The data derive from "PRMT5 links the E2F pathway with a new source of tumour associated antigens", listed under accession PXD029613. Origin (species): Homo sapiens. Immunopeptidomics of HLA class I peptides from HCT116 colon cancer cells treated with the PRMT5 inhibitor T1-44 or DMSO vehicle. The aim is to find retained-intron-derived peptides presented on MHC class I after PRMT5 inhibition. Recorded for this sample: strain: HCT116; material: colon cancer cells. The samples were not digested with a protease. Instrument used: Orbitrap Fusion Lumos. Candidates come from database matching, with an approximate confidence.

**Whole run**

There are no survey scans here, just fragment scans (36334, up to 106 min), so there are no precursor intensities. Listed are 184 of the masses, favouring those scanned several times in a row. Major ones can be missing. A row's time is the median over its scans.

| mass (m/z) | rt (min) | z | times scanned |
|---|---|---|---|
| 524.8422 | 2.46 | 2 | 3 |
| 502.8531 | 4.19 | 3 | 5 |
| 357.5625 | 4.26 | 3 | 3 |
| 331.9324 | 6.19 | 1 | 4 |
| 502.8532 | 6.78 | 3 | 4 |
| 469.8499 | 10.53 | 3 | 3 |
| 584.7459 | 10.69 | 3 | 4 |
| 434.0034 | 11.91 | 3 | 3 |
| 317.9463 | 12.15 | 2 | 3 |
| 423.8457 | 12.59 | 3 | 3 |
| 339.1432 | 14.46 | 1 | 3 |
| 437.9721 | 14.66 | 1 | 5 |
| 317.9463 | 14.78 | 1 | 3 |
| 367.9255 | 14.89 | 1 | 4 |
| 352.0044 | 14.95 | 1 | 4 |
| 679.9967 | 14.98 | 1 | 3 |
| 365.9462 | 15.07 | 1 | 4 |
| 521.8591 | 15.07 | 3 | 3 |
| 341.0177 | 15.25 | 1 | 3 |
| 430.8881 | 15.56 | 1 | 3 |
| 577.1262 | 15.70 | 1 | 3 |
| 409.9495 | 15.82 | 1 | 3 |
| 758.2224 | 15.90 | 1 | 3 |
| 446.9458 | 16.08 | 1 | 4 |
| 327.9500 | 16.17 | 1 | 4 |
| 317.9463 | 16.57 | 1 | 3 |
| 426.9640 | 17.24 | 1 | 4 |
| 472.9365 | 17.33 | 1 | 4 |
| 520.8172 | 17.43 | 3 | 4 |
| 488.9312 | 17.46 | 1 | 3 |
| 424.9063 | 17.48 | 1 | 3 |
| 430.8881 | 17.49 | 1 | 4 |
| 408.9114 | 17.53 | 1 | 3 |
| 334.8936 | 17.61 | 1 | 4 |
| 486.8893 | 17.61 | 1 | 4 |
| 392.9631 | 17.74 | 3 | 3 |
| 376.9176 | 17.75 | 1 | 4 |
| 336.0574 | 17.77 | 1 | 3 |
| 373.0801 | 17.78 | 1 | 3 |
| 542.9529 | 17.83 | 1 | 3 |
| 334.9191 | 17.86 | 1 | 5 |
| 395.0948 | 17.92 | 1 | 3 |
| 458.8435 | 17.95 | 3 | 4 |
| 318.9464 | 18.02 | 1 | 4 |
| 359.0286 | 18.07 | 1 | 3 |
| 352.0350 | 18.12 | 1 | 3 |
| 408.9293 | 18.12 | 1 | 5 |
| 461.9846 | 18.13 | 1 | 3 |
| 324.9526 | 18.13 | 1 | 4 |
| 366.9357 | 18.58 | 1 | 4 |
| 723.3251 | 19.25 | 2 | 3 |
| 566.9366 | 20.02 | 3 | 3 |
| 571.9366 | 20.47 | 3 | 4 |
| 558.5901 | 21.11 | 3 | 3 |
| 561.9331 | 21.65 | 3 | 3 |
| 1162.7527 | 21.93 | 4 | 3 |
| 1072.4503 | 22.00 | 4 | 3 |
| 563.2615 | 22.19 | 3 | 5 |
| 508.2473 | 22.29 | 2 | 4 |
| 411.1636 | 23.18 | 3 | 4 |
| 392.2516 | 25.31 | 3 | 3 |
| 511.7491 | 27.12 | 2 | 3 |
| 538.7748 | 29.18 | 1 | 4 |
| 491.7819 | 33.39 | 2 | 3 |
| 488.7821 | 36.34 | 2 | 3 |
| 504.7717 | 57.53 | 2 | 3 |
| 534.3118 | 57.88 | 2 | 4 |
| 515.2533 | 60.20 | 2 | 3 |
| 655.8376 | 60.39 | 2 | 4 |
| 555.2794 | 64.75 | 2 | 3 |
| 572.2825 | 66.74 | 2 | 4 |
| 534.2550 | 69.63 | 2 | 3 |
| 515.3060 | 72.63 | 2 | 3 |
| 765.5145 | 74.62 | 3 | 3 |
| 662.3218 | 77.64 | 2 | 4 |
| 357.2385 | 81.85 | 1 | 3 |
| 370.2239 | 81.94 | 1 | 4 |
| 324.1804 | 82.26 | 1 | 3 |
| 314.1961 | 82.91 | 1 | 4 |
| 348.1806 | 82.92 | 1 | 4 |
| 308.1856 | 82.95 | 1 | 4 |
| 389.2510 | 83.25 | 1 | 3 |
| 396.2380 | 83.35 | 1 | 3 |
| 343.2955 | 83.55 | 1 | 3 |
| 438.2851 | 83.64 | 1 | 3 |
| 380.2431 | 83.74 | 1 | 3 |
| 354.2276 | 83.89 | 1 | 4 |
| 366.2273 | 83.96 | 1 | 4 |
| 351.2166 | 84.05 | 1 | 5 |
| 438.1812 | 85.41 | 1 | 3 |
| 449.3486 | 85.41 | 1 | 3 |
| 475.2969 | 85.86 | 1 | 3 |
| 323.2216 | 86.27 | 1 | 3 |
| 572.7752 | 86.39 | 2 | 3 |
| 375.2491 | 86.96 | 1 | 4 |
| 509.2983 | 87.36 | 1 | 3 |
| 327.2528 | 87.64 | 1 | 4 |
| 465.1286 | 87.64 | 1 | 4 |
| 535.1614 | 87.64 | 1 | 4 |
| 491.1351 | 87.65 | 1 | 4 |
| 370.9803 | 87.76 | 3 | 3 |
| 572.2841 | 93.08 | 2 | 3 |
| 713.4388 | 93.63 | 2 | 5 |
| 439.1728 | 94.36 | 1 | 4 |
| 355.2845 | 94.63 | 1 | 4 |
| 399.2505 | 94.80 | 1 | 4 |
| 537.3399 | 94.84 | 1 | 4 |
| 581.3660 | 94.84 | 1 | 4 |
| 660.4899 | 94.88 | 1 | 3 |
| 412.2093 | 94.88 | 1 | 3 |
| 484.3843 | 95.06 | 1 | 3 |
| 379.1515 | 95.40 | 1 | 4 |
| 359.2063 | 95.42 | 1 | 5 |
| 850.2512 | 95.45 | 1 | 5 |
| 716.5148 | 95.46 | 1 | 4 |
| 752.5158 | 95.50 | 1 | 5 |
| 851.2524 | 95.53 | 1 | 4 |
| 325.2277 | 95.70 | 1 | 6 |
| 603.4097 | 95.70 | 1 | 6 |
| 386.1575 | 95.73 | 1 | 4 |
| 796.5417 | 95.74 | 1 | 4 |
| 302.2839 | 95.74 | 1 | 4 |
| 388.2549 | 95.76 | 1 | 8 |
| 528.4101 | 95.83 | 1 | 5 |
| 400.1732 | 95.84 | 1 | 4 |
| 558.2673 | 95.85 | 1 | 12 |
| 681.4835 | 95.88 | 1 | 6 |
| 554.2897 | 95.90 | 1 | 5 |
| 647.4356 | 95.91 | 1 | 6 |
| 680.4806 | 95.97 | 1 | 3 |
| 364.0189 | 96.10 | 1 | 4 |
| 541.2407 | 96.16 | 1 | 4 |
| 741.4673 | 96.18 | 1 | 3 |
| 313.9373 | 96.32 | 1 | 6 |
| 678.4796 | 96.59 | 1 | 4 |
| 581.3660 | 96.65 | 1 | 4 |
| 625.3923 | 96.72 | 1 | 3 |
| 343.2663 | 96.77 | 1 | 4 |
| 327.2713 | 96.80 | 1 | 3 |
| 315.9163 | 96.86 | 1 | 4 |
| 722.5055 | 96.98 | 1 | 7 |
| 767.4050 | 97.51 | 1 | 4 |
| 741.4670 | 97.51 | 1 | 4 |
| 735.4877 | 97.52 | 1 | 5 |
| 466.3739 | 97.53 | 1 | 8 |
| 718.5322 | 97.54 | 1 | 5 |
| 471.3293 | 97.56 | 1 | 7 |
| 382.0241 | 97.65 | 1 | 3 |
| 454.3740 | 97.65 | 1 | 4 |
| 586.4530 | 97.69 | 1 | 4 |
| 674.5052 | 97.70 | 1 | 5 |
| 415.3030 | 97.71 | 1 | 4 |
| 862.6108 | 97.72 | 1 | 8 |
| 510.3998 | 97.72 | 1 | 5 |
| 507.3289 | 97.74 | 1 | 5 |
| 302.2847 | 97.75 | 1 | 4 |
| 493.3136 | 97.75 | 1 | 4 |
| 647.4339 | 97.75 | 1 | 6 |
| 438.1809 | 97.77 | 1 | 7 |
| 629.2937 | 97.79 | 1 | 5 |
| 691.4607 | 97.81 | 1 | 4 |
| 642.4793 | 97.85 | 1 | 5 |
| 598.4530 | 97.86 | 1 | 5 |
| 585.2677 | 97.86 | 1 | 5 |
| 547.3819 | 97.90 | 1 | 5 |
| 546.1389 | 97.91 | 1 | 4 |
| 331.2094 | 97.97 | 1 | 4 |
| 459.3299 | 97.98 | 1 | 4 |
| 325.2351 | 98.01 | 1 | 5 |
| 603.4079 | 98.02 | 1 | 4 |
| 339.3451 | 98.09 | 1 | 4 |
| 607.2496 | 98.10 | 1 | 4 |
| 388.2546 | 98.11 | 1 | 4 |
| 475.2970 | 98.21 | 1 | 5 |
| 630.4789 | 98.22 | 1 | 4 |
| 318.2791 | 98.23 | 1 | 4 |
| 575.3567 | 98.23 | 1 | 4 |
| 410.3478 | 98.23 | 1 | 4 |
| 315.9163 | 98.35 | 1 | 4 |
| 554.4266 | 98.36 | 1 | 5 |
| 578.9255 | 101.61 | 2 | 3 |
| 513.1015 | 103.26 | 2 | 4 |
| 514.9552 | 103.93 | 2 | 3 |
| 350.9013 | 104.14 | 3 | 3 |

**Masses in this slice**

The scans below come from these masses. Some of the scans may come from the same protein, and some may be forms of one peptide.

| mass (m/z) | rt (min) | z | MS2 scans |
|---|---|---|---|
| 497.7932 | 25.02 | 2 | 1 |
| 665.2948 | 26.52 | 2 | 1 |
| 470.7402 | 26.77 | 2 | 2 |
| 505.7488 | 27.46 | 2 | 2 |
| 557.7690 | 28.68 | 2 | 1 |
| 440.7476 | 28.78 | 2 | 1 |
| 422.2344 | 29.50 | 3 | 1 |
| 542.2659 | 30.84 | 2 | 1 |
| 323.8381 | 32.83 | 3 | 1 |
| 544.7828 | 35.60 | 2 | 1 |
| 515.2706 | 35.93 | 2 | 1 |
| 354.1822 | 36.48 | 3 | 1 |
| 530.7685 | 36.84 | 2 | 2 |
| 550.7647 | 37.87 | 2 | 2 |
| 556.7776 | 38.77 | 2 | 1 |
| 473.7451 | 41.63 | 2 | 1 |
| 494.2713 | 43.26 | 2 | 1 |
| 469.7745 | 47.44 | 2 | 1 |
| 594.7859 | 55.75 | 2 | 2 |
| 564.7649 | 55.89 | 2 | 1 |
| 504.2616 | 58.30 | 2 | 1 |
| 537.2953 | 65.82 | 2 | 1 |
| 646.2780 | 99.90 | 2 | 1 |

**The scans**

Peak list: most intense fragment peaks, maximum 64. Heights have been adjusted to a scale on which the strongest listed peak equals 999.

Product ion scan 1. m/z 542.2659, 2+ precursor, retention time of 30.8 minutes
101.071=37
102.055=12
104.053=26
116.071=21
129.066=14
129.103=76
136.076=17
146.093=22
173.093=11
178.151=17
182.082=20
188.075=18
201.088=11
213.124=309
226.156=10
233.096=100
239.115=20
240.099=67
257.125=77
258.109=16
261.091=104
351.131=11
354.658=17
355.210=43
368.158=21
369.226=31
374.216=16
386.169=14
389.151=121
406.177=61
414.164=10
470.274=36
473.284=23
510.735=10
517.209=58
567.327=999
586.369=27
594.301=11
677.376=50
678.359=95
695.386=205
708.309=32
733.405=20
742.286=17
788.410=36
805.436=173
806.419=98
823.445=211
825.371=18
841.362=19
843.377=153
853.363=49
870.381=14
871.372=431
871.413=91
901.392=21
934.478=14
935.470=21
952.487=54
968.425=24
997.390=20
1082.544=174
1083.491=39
Proposed sequence: MEQQPTRPP
Match probability: 99%
Peaks accounted for:
| m/z | ion |
|---|---|
| 101.071 | Imm-Q |
| 102.055 | Imm-E |
| 104.053 | Imm-M |
| 116.071 | y1 |
| 213.124 | y2 |
| 233.096 | a2 |
| 240.099 | int(EQ-H2O) |
| 257.125 | int(QQ) |
| 258.109 | int(EQ) |
| 261.091 | b2 |
| 355.210 | int(PTR) |
| 368.158 | int(EQQ-H2O) |
| 369.226 | y3 |
| 386.169 | int(EQQ) |
| 389.151 | b3 |
| 470.274 | y4 |
| 517.209 | b4 |
| 567.327 | y5 |
| 677.376 | y6-H2O |
| 678.359 | y6-NH3 |
| 695.386 | y6 |
| 805.436 | y7-H2O |
| 806.419 | y7-NH3 |
| 823.445 | y7 |
| 871.413 | b7 |
| 934.478 | y8-H2O |
| 935.470 | y8-NH3 |
| 952.487 | y8 |

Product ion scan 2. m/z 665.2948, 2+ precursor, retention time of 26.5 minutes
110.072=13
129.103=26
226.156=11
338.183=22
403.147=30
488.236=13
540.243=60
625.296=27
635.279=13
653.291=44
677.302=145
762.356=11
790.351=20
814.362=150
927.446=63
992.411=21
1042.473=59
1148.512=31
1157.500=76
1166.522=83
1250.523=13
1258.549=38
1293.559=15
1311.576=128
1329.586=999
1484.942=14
Proposed sequence: ATDDLHHSDRY
Match probability: 99%
Peaks accounted for:
| m/z | ion |
|---|---|
| 110.072 | Imm-H |
| 338.183 | y2 |
| 403.147 | b4 |
| 540.243 | y4 |
| 625.296 | a6 |
| 635.279 | b6-H2O |
| 653.291 | b6 |
| 677.302 | y5 |
| 762.356 | a7 |
| 790.351 | b7 |
| 814.362 | y6 |
| 927.446 | y7 |
| 992.411 | b9 |
| 1042.473 | y8 |
| 1148.512 | b10 |
| 1157.500 | y9 |
| 1258.549 | y10 |
| 1329.586 | precursor |

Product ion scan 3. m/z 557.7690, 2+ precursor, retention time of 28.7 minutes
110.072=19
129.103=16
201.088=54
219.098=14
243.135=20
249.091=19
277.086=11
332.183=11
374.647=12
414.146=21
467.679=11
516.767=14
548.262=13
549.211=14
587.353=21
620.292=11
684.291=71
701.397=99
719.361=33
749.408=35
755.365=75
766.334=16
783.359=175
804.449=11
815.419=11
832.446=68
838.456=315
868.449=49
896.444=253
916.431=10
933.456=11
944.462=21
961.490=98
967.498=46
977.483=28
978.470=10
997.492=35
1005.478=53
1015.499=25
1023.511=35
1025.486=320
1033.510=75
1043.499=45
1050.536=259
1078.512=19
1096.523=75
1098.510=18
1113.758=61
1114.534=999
Proposed sequence: M[+15.9949]EHNRVLEA
Match probability: 99%
Peaks accounted for:
| m/z | ion |
|---|---|
| 110.072 | Imm-H |
| 201.088 | y2-H2O |
| 219.098 | y2 |
| 249.091 | a2 |
| 277.086 | b2 |
| 332.183 | y3 |
| 414.146 | b3 |
| 587.353 | y5 |
| 620.292 | b5-CH4SO |
| 684.291 | b5 |
| 701.397 | y6 |
| 719.361 | b6-CH4SO |
| 755.365 | a6 |
| 766.334 | b6-NH3 |
| 783.359 | b6 |
| 832.446 | b7-CH4SO |
| 838.456 | y7 |
| 868.449 | a7 |
| 896.444 | b7 |
| 961.490 | b8-CH4SO |
| 967.498 | y8 |
| 997.492 | a8 |
| 1025.486 | b8 |
| 1114.534 | precursor |

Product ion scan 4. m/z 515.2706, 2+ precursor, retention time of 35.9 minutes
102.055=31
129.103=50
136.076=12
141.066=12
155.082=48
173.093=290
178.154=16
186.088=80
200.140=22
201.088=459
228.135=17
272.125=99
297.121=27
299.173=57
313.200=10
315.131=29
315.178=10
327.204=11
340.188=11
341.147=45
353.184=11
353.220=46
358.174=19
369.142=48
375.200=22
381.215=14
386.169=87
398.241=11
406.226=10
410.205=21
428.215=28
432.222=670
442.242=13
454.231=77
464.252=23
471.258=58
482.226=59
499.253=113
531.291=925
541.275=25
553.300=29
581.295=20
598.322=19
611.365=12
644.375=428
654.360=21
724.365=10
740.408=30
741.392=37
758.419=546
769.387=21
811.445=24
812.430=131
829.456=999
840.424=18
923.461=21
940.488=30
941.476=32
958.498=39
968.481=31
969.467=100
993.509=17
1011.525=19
Proposed sequence: AEANLVGREA
Match probability: 99%
Peaks accounted for:
| m/z | ion |
|---|---|
| 102.055 | Imm-E |
| 173.093 | a2 |
| 186.088 | int(AN) |
| 200.140 | int(NL-CO) |
| 201.088 | b2 |
| 228.135 | int(NL) |
| 272.125 | b3 |
| 297.121 | int(EAN-H2O) |
| 299.173 | int(ANL) |
| 313.200 | int(VGR) |
| 315.131 | int(EAN) |
| 327.204 | int(NLV) |
| 358.174 | y3-NH3 |
| 369.142 | b4-NH3 |
| 375.200 | y3 |
| 386.169 | b4 |
| 398.241 | int(ANLV) |
| 406.226 | b8++ |
| 428.215 | int(EANL) |
| 432.222 | y4 |
| 442.242 | int(VGRE) |
| 471.258 | a5 |
| 482.226 | b5-NH3 |
| 499.253 | b5 |
| 531.291 | y5 |
| 581.295 | b6-NH3 |
| 598.322 | b6 |
| 644.375 | y6 |
| 740.408 | y7-H2O |
| 741.392 | y7-NH3 |
| 758.419 | y7 |
| 811.445 | b8 |
| 812.430 | y8-NH3 |
| 829.456 | y8 |
| 923.461 | b9-NH3 |
| 940.488 | b9 |
| 941.476 | y9-NH3 |
| 958.498 | y9 |

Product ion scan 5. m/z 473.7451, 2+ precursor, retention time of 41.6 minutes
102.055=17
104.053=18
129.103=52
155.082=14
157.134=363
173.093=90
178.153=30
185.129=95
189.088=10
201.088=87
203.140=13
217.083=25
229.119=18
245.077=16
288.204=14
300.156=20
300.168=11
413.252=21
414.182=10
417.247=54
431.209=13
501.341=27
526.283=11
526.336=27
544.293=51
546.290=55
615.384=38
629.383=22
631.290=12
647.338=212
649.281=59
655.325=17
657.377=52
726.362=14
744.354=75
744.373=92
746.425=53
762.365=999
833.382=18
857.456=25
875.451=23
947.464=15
Proposed sequence: AIDTEERL
Match probability: 99%
Peaks accounted for:
| m/z | ion |
|---|---|
| 102.055 | Imm-E |
| 157.134 | a2 |
| 185.129 | b2 |
| 189.088 | int(DT-CO) |
| 217.083 | int(DT) |
| 229.119 | int(ID) |
| 288.204 | y2 |
| 300.156 | b3 |
| 417.247 | y3 |
| 546.290 | y4 |
| 647.338 | y5 |
| 744.354 | y6-H2O |
| 762.365 | y6 |
| 875.451 | y7 |

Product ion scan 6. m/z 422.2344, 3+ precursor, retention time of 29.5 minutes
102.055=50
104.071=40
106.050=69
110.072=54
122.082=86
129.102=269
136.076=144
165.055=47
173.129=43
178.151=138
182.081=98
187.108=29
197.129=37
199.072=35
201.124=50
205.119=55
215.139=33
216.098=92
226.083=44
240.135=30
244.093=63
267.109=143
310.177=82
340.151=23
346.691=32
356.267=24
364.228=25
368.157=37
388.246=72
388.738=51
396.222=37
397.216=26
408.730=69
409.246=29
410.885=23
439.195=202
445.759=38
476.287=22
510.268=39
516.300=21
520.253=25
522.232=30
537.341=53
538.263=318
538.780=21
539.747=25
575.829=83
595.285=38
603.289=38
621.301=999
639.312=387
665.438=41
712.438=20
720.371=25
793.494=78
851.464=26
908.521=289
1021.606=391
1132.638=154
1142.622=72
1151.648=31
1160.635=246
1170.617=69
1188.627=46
Proposed sequence: NELDQKKVKY
Match probability: 99%
Peaks accounted for:
| m/z | ion |
|---|---|
| 102.055 | Imm-E |
| 136.076 | Imm-Y |
| 182.081 | y1 |
| 216.098 | a2 |
| 226.083 | b2-H2O |
| 244.093 | b2 |
| 310.177 | y2 |
| 340.151 | b3-NH3 |
| 356.267 | int(KKV) |
| 388.738 | y6-NH3++ |
| 409.246 | y3 |
| 445.759 | y7-H2O++ |
| 537.341 | y4 |
| 575.829 | y9++ |
| 665.438 | y5 |
| 793.494 | y6 |
| 908.521 | y7 |
| 1021.606 | y8 |
| 1132.638 | y9-H2O |

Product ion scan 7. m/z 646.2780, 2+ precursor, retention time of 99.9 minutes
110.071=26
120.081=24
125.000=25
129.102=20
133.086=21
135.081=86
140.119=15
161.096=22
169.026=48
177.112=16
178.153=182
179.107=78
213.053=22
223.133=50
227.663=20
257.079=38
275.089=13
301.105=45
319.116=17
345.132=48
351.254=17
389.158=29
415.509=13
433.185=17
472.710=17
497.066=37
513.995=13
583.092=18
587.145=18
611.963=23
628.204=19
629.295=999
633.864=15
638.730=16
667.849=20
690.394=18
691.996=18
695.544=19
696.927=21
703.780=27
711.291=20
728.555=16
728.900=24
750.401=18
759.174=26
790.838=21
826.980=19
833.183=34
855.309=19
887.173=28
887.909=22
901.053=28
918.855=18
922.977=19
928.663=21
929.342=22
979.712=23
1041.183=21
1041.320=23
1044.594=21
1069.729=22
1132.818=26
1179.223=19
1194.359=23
Proposed sequence: unassigned

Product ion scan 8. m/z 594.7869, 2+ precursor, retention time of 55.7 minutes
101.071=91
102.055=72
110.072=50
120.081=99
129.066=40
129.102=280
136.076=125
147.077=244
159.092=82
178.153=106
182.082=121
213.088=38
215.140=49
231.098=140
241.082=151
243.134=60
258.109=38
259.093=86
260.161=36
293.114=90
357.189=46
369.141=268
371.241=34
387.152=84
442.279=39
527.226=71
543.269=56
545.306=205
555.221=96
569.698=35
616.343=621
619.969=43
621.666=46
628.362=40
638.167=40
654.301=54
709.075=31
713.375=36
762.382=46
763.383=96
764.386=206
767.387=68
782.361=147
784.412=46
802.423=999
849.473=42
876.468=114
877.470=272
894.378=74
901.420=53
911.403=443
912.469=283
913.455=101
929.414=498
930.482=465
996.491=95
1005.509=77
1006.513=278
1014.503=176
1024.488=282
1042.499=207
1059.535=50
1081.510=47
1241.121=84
Proposed sequence: EEQWAREIGA
Match probability: 99%
Peaks accounted for:
| m/z | ion |
|---|---|
| 101.071 | Imm-Q |
| 102.055 | a1 |
| 129.066 | y2-H2O |
| 147.077 | y2 |
| 159.092 | Imm-W |
| 215.140 | int(EI-CO) |
| 231.098 | a2 |
| 241.082 | b2-H2O |
| 243.134 | int(EI) |
| 258.109 | int(EQ) |
| 259.093 | b2 |
| 260.161 | y3 |
| 357.189 | int(ARE) |
| 369.141 | b3-H2O |
| 387.152 | b3 |
| 543.269 | int(WARE) |
| 545.306 | y5 |
| 555.221 | b4-H2O |
| 616.343 | y6 |
| 782.361 | b6-H2O |
| 784.412 | y7-H2O |
| 802.423 | y7 |
| 901.420 | a7 |
| 911.403 | b7-H2O |
| 912.469 | y8-H2O |
| 913.455 | y8-NH3 |
| 929.414 | b7 |
| 930.482 | y8 |
| 1014.503 | a8 |
| 1024.488 | b8-H2O |
| 1042.499 | b8 |
| 1059.535 | y9 |
| 1081.510 | b9-H2O |

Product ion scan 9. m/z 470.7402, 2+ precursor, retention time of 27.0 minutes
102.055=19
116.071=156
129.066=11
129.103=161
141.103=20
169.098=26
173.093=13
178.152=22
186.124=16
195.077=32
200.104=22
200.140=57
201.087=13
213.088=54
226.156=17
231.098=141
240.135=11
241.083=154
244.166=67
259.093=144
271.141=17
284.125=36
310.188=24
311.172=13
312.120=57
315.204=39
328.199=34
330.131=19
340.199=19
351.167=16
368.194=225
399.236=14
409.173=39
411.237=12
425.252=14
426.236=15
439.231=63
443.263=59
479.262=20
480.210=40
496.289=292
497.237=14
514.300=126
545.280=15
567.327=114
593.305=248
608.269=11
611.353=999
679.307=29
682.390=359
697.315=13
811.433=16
Proposed sequence: EEAPAQAKP
Match probability: 99%
Peaks accounted for:
| m/z | ion |
|---|---|
| 102.055 | a1 |
| 116.071 | y1 |
| 141.103 | int(AP-CO) |
| 169.098 | int(AP) |
| 173.093 | int(EA-CO) |
| 200.104 | int(AQ) |
| 200.140 | int(AK) |
| 201.087 | int(EA) |
| 226.156 | y2-H2O |
| 231.098 | a2 |
| 240.135 | int(APA) |
| 241.083 | b2-H2O |
| 244.166 | y2 |
| 259.093 | b2 |
| 271.141 | int(AQA) |
| 312.120 | b3-H2O |
| 315.204 | y3 |
| 328.199 | int(QAK) |
| 330.131 | b3 |
| 368.194 | int(APAQ) |
| 399.236 | int(AQAK) |
| 409.173 | b4-H2O |
| 425.252 | y4-H2O |
| 426.236 | y4-NH3 |
| 443.263 | y4 |
| 480.210 | b5-H2O |
| 496.289 | int(PAQAK) |
| 514.300 | y5 |
| 608.269 | b6-H2O |
| 611.353 | y6 |
| 679.307 | b7-H2O |
| 682.390 | y7 |
| 697.315 | b7 |
| 811.433 | y8 |

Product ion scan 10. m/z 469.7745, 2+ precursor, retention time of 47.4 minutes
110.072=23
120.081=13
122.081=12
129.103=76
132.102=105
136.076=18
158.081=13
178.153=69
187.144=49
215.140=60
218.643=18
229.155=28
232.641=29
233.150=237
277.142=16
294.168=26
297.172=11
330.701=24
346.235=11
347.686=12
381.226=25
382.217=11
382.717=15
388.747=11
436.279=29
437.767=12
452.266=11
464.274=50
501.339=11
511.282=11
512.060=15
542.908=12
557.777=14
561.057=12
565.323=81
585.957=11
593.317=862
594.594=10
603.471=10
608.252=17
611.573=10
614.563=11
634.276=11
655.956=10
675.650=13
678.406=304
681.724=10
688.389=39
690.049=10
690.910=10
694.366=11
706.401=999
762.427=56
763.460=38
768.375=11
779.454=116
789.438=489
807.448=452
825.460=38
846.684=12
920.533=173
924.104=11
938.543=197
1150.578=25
Proposed sequence: HRGIELTL
Match probability: 98%
Peaks accounted for:
| m/z | ion |
|---|---|
| 110.072 | Imm-H |
| 132.102 | y1 |
| 215.140 | y2-H2O |
| 232.641 | b4++ |
| 233.150 | y2 |
| 277.142 | b2-NH3 |
| 294.168 | b2 |
| 346.235 | y3 |
| 436.279 | a4 |
| 464.274 | b4 |
| 565.323 | a5 |
| 593.317 | b5 |
| 678.406 | a6 |
| 688.389 | b6-H2O |
| 706.401 | b6 |
| 779.454 | a7 |
| 789.438 | b7-H2O |
| 807.448 | b7 |
| 938.543 | precursor |

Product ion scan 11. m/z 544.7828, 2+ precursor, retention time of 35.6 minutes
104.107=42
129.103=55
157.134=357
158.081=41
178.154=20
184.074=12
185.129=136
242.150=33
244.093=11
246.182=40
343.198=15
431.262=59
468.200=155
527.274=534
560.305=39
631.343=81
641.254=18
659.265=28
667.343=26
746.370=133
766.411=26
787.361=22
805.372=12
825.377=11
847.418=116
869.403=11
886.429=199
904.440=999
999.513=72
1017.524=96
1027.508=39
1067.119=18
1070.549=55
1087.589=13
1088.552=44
Proposed sequence: ALGTDAEGQKV
Match probability: 99%
Peaks accounted for:
| m/z | ion |
|---|---|
| 157.134 | a2 |
| 185.129 | b2 |
| 242.150 | b3 |
| 246.182 | y2 |
| 343.198 | b4 |
| 431.262 | y4 |
| 560.305 | y5 |
| 631.343 | y6 |
| 746.370 | y7 |
| 825.377 | b9-H2O |
| 847.418 | y8 |
| 886.429 | y9-H2O |
| 904.440 | y9 |
| 999.513 | y10-H2O |
| 1017.524 | y10 |

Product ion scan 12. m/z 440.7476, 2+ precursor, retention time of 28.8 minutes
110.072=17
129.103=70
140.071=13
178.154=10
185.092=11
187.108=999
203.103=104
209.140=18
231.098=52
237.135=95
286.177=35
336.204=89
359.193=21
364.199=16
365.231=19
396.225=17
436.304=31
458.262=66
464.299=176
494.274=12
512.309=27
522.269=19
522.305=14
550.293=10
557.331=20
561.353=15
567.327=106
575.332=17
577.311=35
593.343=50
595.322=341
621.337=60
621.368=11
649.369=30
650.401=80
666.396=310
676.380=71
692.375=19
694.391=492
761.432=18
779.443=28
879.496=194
Proposed sequence: TEKVHVPA
Match probability: 99%
Peaks accounted for:
| m/z | ion |
|---|---|
| 110.072 | Imm-H |
| 187.108 | y2 |
| 203.103 | a2 |
| 209.140 | int(VH-CO) |
| 231.098 | b2 |
| 237.135 | int(VH) |
| 286.177 | y3 |
| 336.204 | int(VHV) |
| 359.193 | b3 |
| 365.231 | int(KVH) |
| 396.225 | b7++ |
| 458.262 | b4 |
| 464.299 | int(KVHV) |
| 494.274 | int(EKVH) |
| 522.305 | y5 |
| 567.327 | a5 |
| 577.311 | b5-H2O |
| 595.322 | b5 |
| 650.401 | y6 |
| 666.396 | a6 |
| 676.380 | b6-H2O |
| 694.391 | b6 |
| 761.432 | y7-H2O |
| 779.443 | y7 |

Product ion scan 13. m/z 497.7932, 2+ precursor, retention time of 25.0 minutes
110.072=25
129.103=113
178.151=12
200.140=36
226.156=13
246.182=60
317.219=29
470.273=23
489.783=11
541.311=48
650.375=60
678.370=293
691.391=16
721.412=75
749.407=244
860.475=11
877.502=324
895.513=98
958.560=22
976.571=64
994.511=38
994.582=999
Proposed sequence: RLAEAHAKV
Match probability: 99%
Peaks accounted for:
| m/z | ion |
|---|---|
| 110.072 | Imm-H |
| 200.140 | int(AK) |
| 246.182 | y2 |
| 317.219 | y3 |
| 470.273 | b4 |
| 541.311 | b5 |
| 650.375 | a6 |
| 678.370 | b6 |
| 721.412 | a7 |
| 749.407 | b7 |
| 860.475 | b8-NH3 |
| 877.502 | b8 |
| 994.582 | precursor |

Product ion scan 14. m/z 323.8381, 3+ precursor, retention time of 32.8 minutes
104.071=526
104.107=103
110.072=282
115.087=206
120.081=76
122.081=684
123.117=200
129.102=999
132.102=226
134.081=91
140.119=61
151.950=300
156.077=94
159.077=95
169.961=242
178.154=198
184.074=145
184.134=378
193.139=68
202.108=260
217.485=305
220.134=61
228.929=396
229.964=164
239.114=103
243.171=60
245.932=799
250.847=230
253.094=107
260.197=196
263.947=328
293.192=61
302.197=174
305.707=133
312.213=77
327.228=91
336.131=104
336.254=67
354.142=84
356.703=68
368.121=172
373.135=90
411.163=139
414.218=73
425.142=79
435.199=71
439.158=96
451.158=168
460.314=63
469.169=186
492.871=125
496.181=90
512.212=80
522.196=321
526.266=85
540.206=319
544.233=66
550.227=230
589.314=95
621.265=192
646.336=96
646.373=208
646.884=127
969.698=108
Proposed sequence: AADDHTVKL
Match probability: 90%
Peaks accounted for:
| m/z | ion |
|---|---|
| 110.072 | Imm-H |
| 115.087 | a2 |
| 132.102 | y1 |
| 243.171 | y2-NH3 |
| 260.197 | y2 |
| 356.703 | y6++ |
| 373.135 | b4 |
| 414.218 | y7++ |
| 460.314 | y4 |

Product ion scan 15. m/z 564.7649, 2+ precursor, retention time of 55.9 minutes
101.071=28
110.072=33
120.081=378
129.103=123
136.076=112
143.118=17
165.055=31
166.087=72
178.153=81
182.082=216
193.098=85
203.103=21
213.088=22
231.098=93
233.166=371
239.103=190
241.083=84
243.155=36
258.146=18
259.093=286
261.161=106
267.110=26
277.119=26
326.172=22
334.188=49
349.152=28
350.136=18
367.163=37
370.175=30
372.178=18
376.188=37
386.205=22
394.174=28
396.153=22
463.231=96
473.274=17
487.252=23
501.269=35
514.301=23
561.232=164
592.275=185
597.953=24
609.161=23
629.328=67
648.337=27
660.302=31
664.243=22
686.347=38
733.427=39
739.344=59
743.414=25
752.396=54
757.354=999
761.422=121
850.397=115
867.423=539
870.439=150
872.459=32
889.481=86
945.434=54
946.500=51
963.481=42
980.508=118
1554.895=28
Proposed sequence: EEIPVHEEF
Match probability: 95%
Peaks accounted for:
| m/z | ion |
|---|---|
| 110.072 | Imm-H |
| 120.081 | Imm-F |
| 166.087 | y1 |
| 231.098 | a2 |
| 241.083 | b2-H2O |
| 259.093 | b2 |
| 267.110 | int(HE) |
| 277.119 | y2-H2O |
| 334.188 | int(PVH) |
| 370.175 | y6-H2O++ |
| 372.178 | b3 |
| 396.153 | int(HEE) |
| 463.231 | int(PVHE) |
| 561.232 | y4 |
| 592.275 | int(PVHEE) |
| 660.302 | y5 |
| 739.344 | y6-H2O |
| 757.354 | y6 |
| 870.439 | y7 |
| 945.434 | b8-H2O |
Likely interfering peptide: FLDKSGLQGY, charge 2, m/z 564.29; its peaks: y1 182.082, y2 239.103, b2 261.161, y3 367.163, b3 376.188, b6 648.337, y7 752.396, b7 761.422, y8 867.423, b8 889.481, b9 946.500, y9 980.508

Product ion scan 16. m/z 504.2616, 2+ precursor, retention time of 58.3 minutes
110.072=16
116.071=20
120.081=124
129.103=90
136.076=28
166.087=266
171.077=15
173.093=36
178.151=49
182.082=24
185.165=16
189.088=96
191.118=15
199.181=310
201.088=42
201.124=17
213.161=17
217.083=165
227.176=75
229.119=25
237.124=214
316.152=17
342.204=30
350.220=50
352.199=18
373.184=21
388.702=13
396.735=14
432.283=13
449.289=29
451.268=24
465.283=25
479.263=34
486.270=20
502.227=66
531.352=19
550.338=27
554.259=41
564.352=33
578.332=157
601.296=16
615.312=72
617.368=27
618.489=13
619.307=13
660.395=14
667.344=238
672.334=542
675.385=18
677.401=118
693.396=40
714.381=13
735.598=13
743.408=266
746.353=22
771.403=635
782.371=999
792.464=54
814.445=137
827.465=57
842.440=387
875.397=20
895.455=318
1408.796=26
Proposed sequence: RTDEIGVAF
Match probability: 95%
Peaks accounted for:
| m/z | ion |
|---|---|
| 120.081 | Imm-F |
| 166.087 | y1 |
| 237.124 | y2 |
| 373.184 | b3 |
| 502.227 | b4 |
| 615.312 | b5 |
| 672.334 | b6 |
| 743.408 | a7 |
| 771.403 | b7 |
| 814.445 | a8 |
| 842.440 | b8 |
Likely interfering peptide: SEVEVIHVP, charge 2, m/z 504.77; its peaks: y1 116.071, b2 217.083, b3 316.152, y3 352.199, y4 465.283, y5 564.352, y6 693.396, y7 792.464

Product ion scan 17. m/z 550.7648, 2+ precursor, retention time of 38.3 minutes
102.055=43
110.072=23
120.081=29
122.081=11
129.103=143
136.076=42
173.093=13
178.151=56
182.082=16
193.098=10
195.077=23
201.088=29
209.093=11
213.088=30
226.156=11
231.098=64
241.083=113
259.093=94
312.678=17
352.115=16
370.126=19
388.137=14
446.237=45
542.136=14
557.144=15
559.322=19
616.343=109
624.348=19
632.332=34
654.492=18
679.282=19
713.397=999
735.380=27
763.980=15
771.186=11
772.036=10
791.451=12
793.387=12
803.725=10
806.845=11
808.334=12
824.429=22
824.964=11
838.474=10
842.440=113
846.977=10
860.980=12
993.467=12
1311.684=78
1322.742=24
Proposed sequence: EEEPGLRAEA
Match probability: 99%
Peaks accounted for:
| m/z | ion |
|---|---|
| 102.055 | a1 |
| 201.088 | y2-H2O |
| 231.098 | a2 |
| 241.083 | b2-H2O |
| 259.093 | b2 |
| 370.126 | b3-H2O |
| 388.137 | b3 |
| 446.237 | y4 |
| 559.322 | y5 |
| 616.343 | y6 |
| 624.348 | int(PGLRAE) |
| 713.397 | y7 |
| 793.387 | b7-H2O |
| 824.429 | y8-H2O |
| 842.440 | y8 |
| 993.467 | b9-H2O |

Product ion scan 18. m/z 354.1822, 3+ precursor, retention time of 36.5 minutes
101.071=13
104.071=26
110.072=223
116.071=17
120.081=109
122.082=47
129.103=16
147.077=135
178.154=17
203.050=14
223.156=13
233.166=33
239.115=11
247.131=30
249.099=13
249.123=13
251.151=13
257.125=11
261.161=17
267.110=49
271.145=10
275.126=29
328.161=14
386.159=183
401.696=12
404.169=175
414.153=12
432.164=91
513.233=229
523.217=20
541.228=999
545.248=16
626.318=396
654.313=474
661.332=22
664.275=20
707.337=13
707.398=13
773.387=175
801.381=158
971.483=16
Proposed sequence: HEHHIFLGA
Match probability: 99%
Peaks accounted for:
| m/z | ion |
|---|---|
| 110.072 | Imm-H |
| 120.081 | Imm-F |
| 147.077 | y2 |
| 223.156 | int(HI-CO) |
| 233.166 | int(IF-CO) |
| 239.115 | a2 |
| 247.131 | int(HH-CO) |
| 249.099 | b2-H2O |
| 251.151 | int(HI) |
| 261.161 | int(IF) |
| 267.110 | b2 |
| 275.126 | int(HH) |
| 386.159 | b3-H2O |
| 404.169 | b3 |
| 513.233 | a4 |
| 523.217 | b4-H2O |
| 541.228 | b4 |
| 626.318 | a5 |
| 654.313 | b5 |
| 773.387 | a6 |
| 801.381 | b6 |
| 971.483 | b8 |

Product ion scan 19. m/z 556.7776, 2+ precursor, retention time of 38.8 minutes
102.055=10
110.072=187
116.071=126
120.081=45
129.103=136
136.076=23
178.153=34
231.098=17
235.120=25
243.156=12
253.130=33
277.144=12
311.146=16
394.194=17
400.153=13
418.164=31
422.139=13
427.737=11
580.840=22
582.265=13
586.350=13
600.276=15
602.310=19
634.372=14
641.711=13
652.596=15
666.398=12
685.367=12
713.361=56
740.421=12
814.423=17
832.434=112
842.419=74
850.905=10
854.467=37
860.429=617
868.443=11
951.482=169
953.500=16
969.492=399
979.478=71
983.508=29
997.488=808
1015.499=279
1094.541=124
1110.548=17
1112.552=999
Proposed sequence: EENARLFHP
Match probability: 99%
Peaks accounted for:
| m/z | ion |
|---|---|
| 102.055 | a1 |
| 110.072 | Imm-H |
| 116.071 | y1 |
| 120.081 | Imm-F |
| 231.098 | a2 |
| 235.120 | y2-H2O |
| 253.130 | y2 |
| 427.737 | y7++ |
| 582.265 | b5-H2O |
| 600.276 | b5 |
| 685.367 | a6 |
| 713.361 | b6 |
| 740.421 | y6 |
| 832.434 | a7 |
| 842.419 | b7-H2O |
| 854.467 | y7 |
| 860.429 | b7 |
| 969.492 | a8 |
| 979.478 | b8-H2O |
| 983.508 | y8 |
| 997.488 | b8 |
| 1112.552 | precursor |

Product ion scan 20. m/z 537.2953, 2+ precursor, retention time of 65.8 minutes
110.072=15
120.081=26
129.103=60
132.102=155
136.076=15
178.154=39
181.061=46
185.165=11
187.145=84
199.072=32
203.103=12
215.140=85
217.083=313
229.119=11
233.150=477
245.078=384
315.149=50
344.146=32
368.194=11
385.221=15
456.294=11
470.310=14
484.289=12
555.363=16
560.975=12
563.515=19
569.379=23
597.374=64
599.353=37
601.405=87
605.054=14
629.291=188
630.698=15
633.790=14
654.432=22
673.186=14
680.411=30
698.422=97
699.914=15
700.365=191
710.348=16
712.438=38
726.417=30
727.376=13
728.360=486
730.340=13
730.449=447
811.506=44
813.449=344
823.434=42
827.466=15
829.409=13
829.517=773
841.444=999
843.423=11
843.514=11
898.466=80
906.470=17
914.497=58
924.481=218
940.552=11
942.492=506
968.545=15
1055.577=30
Proposed sequence: DEVERVITI
Match probability: 99%
Peaks accounted for:
| m/z | ion |
|---|---|
| 132.102 | y1 |
| 215.140 | y2-H2O |
| 217.083 | a2 |
| 229.119 | int(EV) |
| 233.150 | y2 |
| 245.078 | b2 |
| 315.149 | b5++ |
| 344.146 | b3 |
| 385.221 | int(VER) |
| 470.310 | int(RVIT) |
| 484.289 | int(VERV) |
| 601.405 | y5 |
| 629.291 | b5 |
| 700.365 | a6 |
| 710.348 | b6-H2O |
| 712.438 | y6-H2O |
| 728.360 | b6 |
| 730.449 | y6 |
| 811.506 | y7-H2O |
| 813.449 | a7 |
| 823.434 | b7-H2O |
| 829.517 | y7 |
| 841.444 | b7 |
| 914.497 | a8 |
| 924.481 | b8-H2O |
| 940.552 | y8-H2O |
| 942.492 | b8 |

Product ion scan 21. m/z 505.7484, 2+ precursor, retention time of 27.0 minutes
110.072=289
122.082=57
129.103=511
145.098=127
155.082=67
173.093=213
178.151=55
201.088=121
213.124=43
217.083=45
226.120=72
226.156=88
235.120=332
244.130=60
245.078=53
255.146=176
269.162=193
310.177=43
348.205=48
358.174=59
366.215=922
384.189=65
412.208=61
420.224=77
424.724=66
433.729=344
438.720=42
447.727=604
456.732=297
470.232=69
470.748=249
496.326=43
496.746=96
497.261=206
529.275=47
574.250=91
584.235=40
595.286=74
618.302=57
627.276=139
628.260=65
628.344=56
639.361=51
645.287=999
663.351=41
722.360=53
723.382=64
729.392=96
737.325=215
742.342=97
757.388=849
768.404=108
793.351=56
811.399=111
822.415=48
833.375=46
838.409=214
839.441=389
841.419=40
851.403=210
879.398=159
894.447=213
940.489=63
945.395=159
Proposed sequence: ATDKNDPHL
Match probability: 99%
Peaks accounted for:
| m/z | ion |
|---|---|
| 110.072 | Imm-H |
| 145.098 | a2 |
| 155.082 | b2-H2O |
| 173.093 | b2 |
| 269.162 | y2 |
| 348.205 | y3-H2O |
| 358.174 | int(DKN) |
| 366.215 | y3 |
| 470.232 | y8++ |
| 496.746 | precursor-H2O++ |
| 595.286 | y5 |
| 627.276 | b6-H2O |
| 628.260 | b6-NH3 |
| 645.287 | b6 |
| 723.382 | y6 |
| 742.342 | b7 |
| 838.409 | y7 |
| 851.403 | a8 |
| 879.398 | b8 |
Likely interfering peptide: ATAERVEHV, charge 2, m/z 506.26; its peaks: b3 244.130, y2 255.146, y3 384.189, b5 529.275, b6 628.344, y5 639.361, b7 757.388, y6 768.404, y7 839.441, b8 894.447, y8 940.489

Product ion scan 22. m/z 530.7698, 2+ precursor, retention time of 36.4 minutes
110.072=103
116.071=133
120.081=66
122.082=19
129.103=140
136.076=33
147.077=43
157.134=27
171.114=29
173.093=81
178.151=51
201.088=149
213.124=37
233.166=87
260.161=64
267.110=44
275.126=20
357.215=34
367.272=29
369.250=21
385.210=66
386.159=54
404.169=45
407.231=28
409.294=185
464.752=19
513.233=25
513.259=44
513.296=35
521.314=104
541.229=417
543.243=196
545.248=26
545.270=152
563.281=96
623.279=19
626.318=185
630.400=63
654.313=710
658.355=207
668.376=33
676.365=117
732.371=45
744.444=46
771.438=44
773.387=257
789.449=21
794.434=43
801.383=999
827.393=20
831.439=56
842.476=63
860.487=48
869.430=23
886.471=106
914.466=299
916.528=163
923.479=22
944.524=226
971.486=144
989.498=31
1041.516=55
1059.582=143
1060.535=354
The same neutral mass as scan 18, in a different charge state and at about the same time. The peaks in common include scan 18's b2, b3, b4, b5, b6, b8 and y2.
Proposed sequence: HEHHIFLGA
Match probability: 99%
Peaks accounted for:
| m/z | ion |
|---|---|
| 110.072 | Imm-H |
| 120.081 | Imm-F |
| 147.077 | y2 |
| 171.114 | int(LG) |
| 260.161 | y3 |
| 267.110 | b2 |
| 275.126 | int(HH) |
| 386.159 | b3-H2O |
| 404.169 | b3 |
| 407.231 | y4 |
| 513.233 | a4 |
| 541.229 | b4 |
| 626.318 | a5 |
| 654.313 | b5 |
| 773.387 | a6 |
| 794.434 | y7 |
| 801.383 | b6 |
| 886.471 | a7 |
| 914.466 | b7 |
| 923.479 | y8 |
| 971.486 | b8 |
| 1060.535 | precursor |

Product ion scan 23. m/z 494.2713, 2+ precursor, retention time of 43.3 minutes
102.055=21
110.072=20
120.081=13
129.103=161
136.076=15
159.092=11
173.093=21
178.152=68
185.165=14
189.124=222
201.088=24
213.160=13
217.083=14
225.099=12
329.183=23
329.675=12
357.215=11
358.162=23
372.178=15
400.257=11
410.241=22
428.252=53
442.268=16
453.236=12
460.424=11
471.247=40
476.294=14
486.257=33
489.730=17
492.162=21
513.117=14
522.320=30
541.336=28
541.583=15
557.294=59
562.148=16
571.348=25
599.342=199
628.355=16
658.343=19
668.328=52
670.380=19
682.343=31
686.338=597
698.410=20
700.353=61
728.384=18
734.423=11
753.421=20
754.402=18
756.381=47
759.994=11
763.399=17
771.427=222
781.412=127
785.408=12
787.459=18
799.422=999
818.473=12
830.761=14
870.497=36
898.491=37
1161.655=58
Proposed sequence: AEKVEEIVA
Match probability: 99%
Peaks accounted for:
| m/z | ion |
|---|---|
| 102.055 | Imm-E |
| 173.093 | a2 |
| 185.165 | int(IV-CO) |
| 189.124 | y2 |
| 201.088 | b2 |
| 213.160 | int(IV) |
| 329.183 | b3 |
| 357.215 | int(EKV) |
| 358.162 | int(VEE) |
| 372.178 | int(EEI) |
| 400.257 | a4 |
| 410.241 | b4-H2O |
| 428.252 | b4 |
| 471.247 | int(VEEI) |
| 486.257 | int(EKVE) |
| 557.294 | b5 |
| 658.343 | a6 |
| 668.328 | b6-H2O |
| 686.338 | b6 |
| 771.427 | a7 |
| 781.412 | b7-H2O |
| 787.459 | y7 |
| 799.422 | b7 |
| 870.497 | a8 |
| 898.491 | b8 |

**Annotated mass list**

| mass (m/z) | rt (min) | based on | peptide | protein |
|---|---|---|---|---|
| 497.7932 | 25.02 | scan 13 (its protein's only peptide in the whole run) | RLAEAHAKV | MCM4 (rests on one peptide) |
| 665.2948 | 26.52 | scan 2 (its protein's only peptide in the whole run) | ATDDLHHSDRY | RNF220 (rests on one peptide) |
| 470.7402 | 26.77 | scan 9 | EEAPAQAKP | TCOF1 |
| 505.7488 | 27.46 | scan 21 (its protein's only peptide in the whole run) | ATDKNDPHL | FTH1 (rests on one peptide) |
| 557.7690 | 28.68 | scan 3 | M[+15.9949]EHNRVLEA | FASN |
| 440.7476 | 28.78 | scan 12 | TEKVHVPA | MKI67 |
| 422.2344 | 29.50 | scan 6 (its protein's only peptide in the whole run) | NELDQKKVKY | GID8 (rests on one peptide) |
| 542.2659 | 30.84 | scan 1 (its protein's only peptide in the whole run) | MEQQPTRPP | EAF1 (rests on one peptide) |
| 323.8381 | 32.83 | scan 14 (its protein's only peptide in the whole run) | AADDHTVKL | KATNB1 (rests on one peptide) |
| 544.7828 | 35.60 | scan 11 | ALGTDAEGQKV | STXBP3 |
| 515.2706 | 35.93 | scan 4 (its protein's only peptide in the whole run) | AEANLVGREA | PPP1R9A (rests on one peptide) |
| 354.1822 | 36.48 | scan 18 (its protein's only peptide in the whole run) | HEHHIFLGA | MET (rests on one peptide) |
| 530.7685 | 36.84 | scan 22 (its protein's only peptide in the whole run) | HEHHIFLGA | MET (rests on one peptide) |
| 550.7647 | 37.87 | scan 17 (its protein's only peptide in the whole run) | EEEPGLRAEA | PPL (rests on one peptide) |
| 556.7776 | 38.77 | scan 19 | EENARLFHP | SHMT1 |
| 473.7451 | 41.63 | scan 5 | AIDTEERL | EIF4G1 |
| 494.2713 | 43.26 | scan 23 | AEKVEEIVA | UBE4B |
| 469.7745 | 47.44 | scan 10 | HRGIELTL | SHMT1 |
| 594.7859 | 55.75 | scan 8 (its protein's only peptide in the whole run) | EEQWAREIGA | BBC3 (rests on one peptide) |
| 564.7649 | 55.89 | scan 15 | EEIPVHEEF | LDAH |
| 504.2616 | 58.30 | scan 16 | RTDEIGVAF | GARS1 |
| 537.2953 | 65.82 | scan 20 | DEVERVITI | RPS18 |
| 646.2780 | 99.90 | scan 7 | no label | - |

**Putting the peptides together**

- Scans 10 and 19: 2 peptides of Serine hydroxymethyltransferase, cytosolic (SHMT1, P34896). These scans cover residues 187-195 and 426-433 of its 483 residues.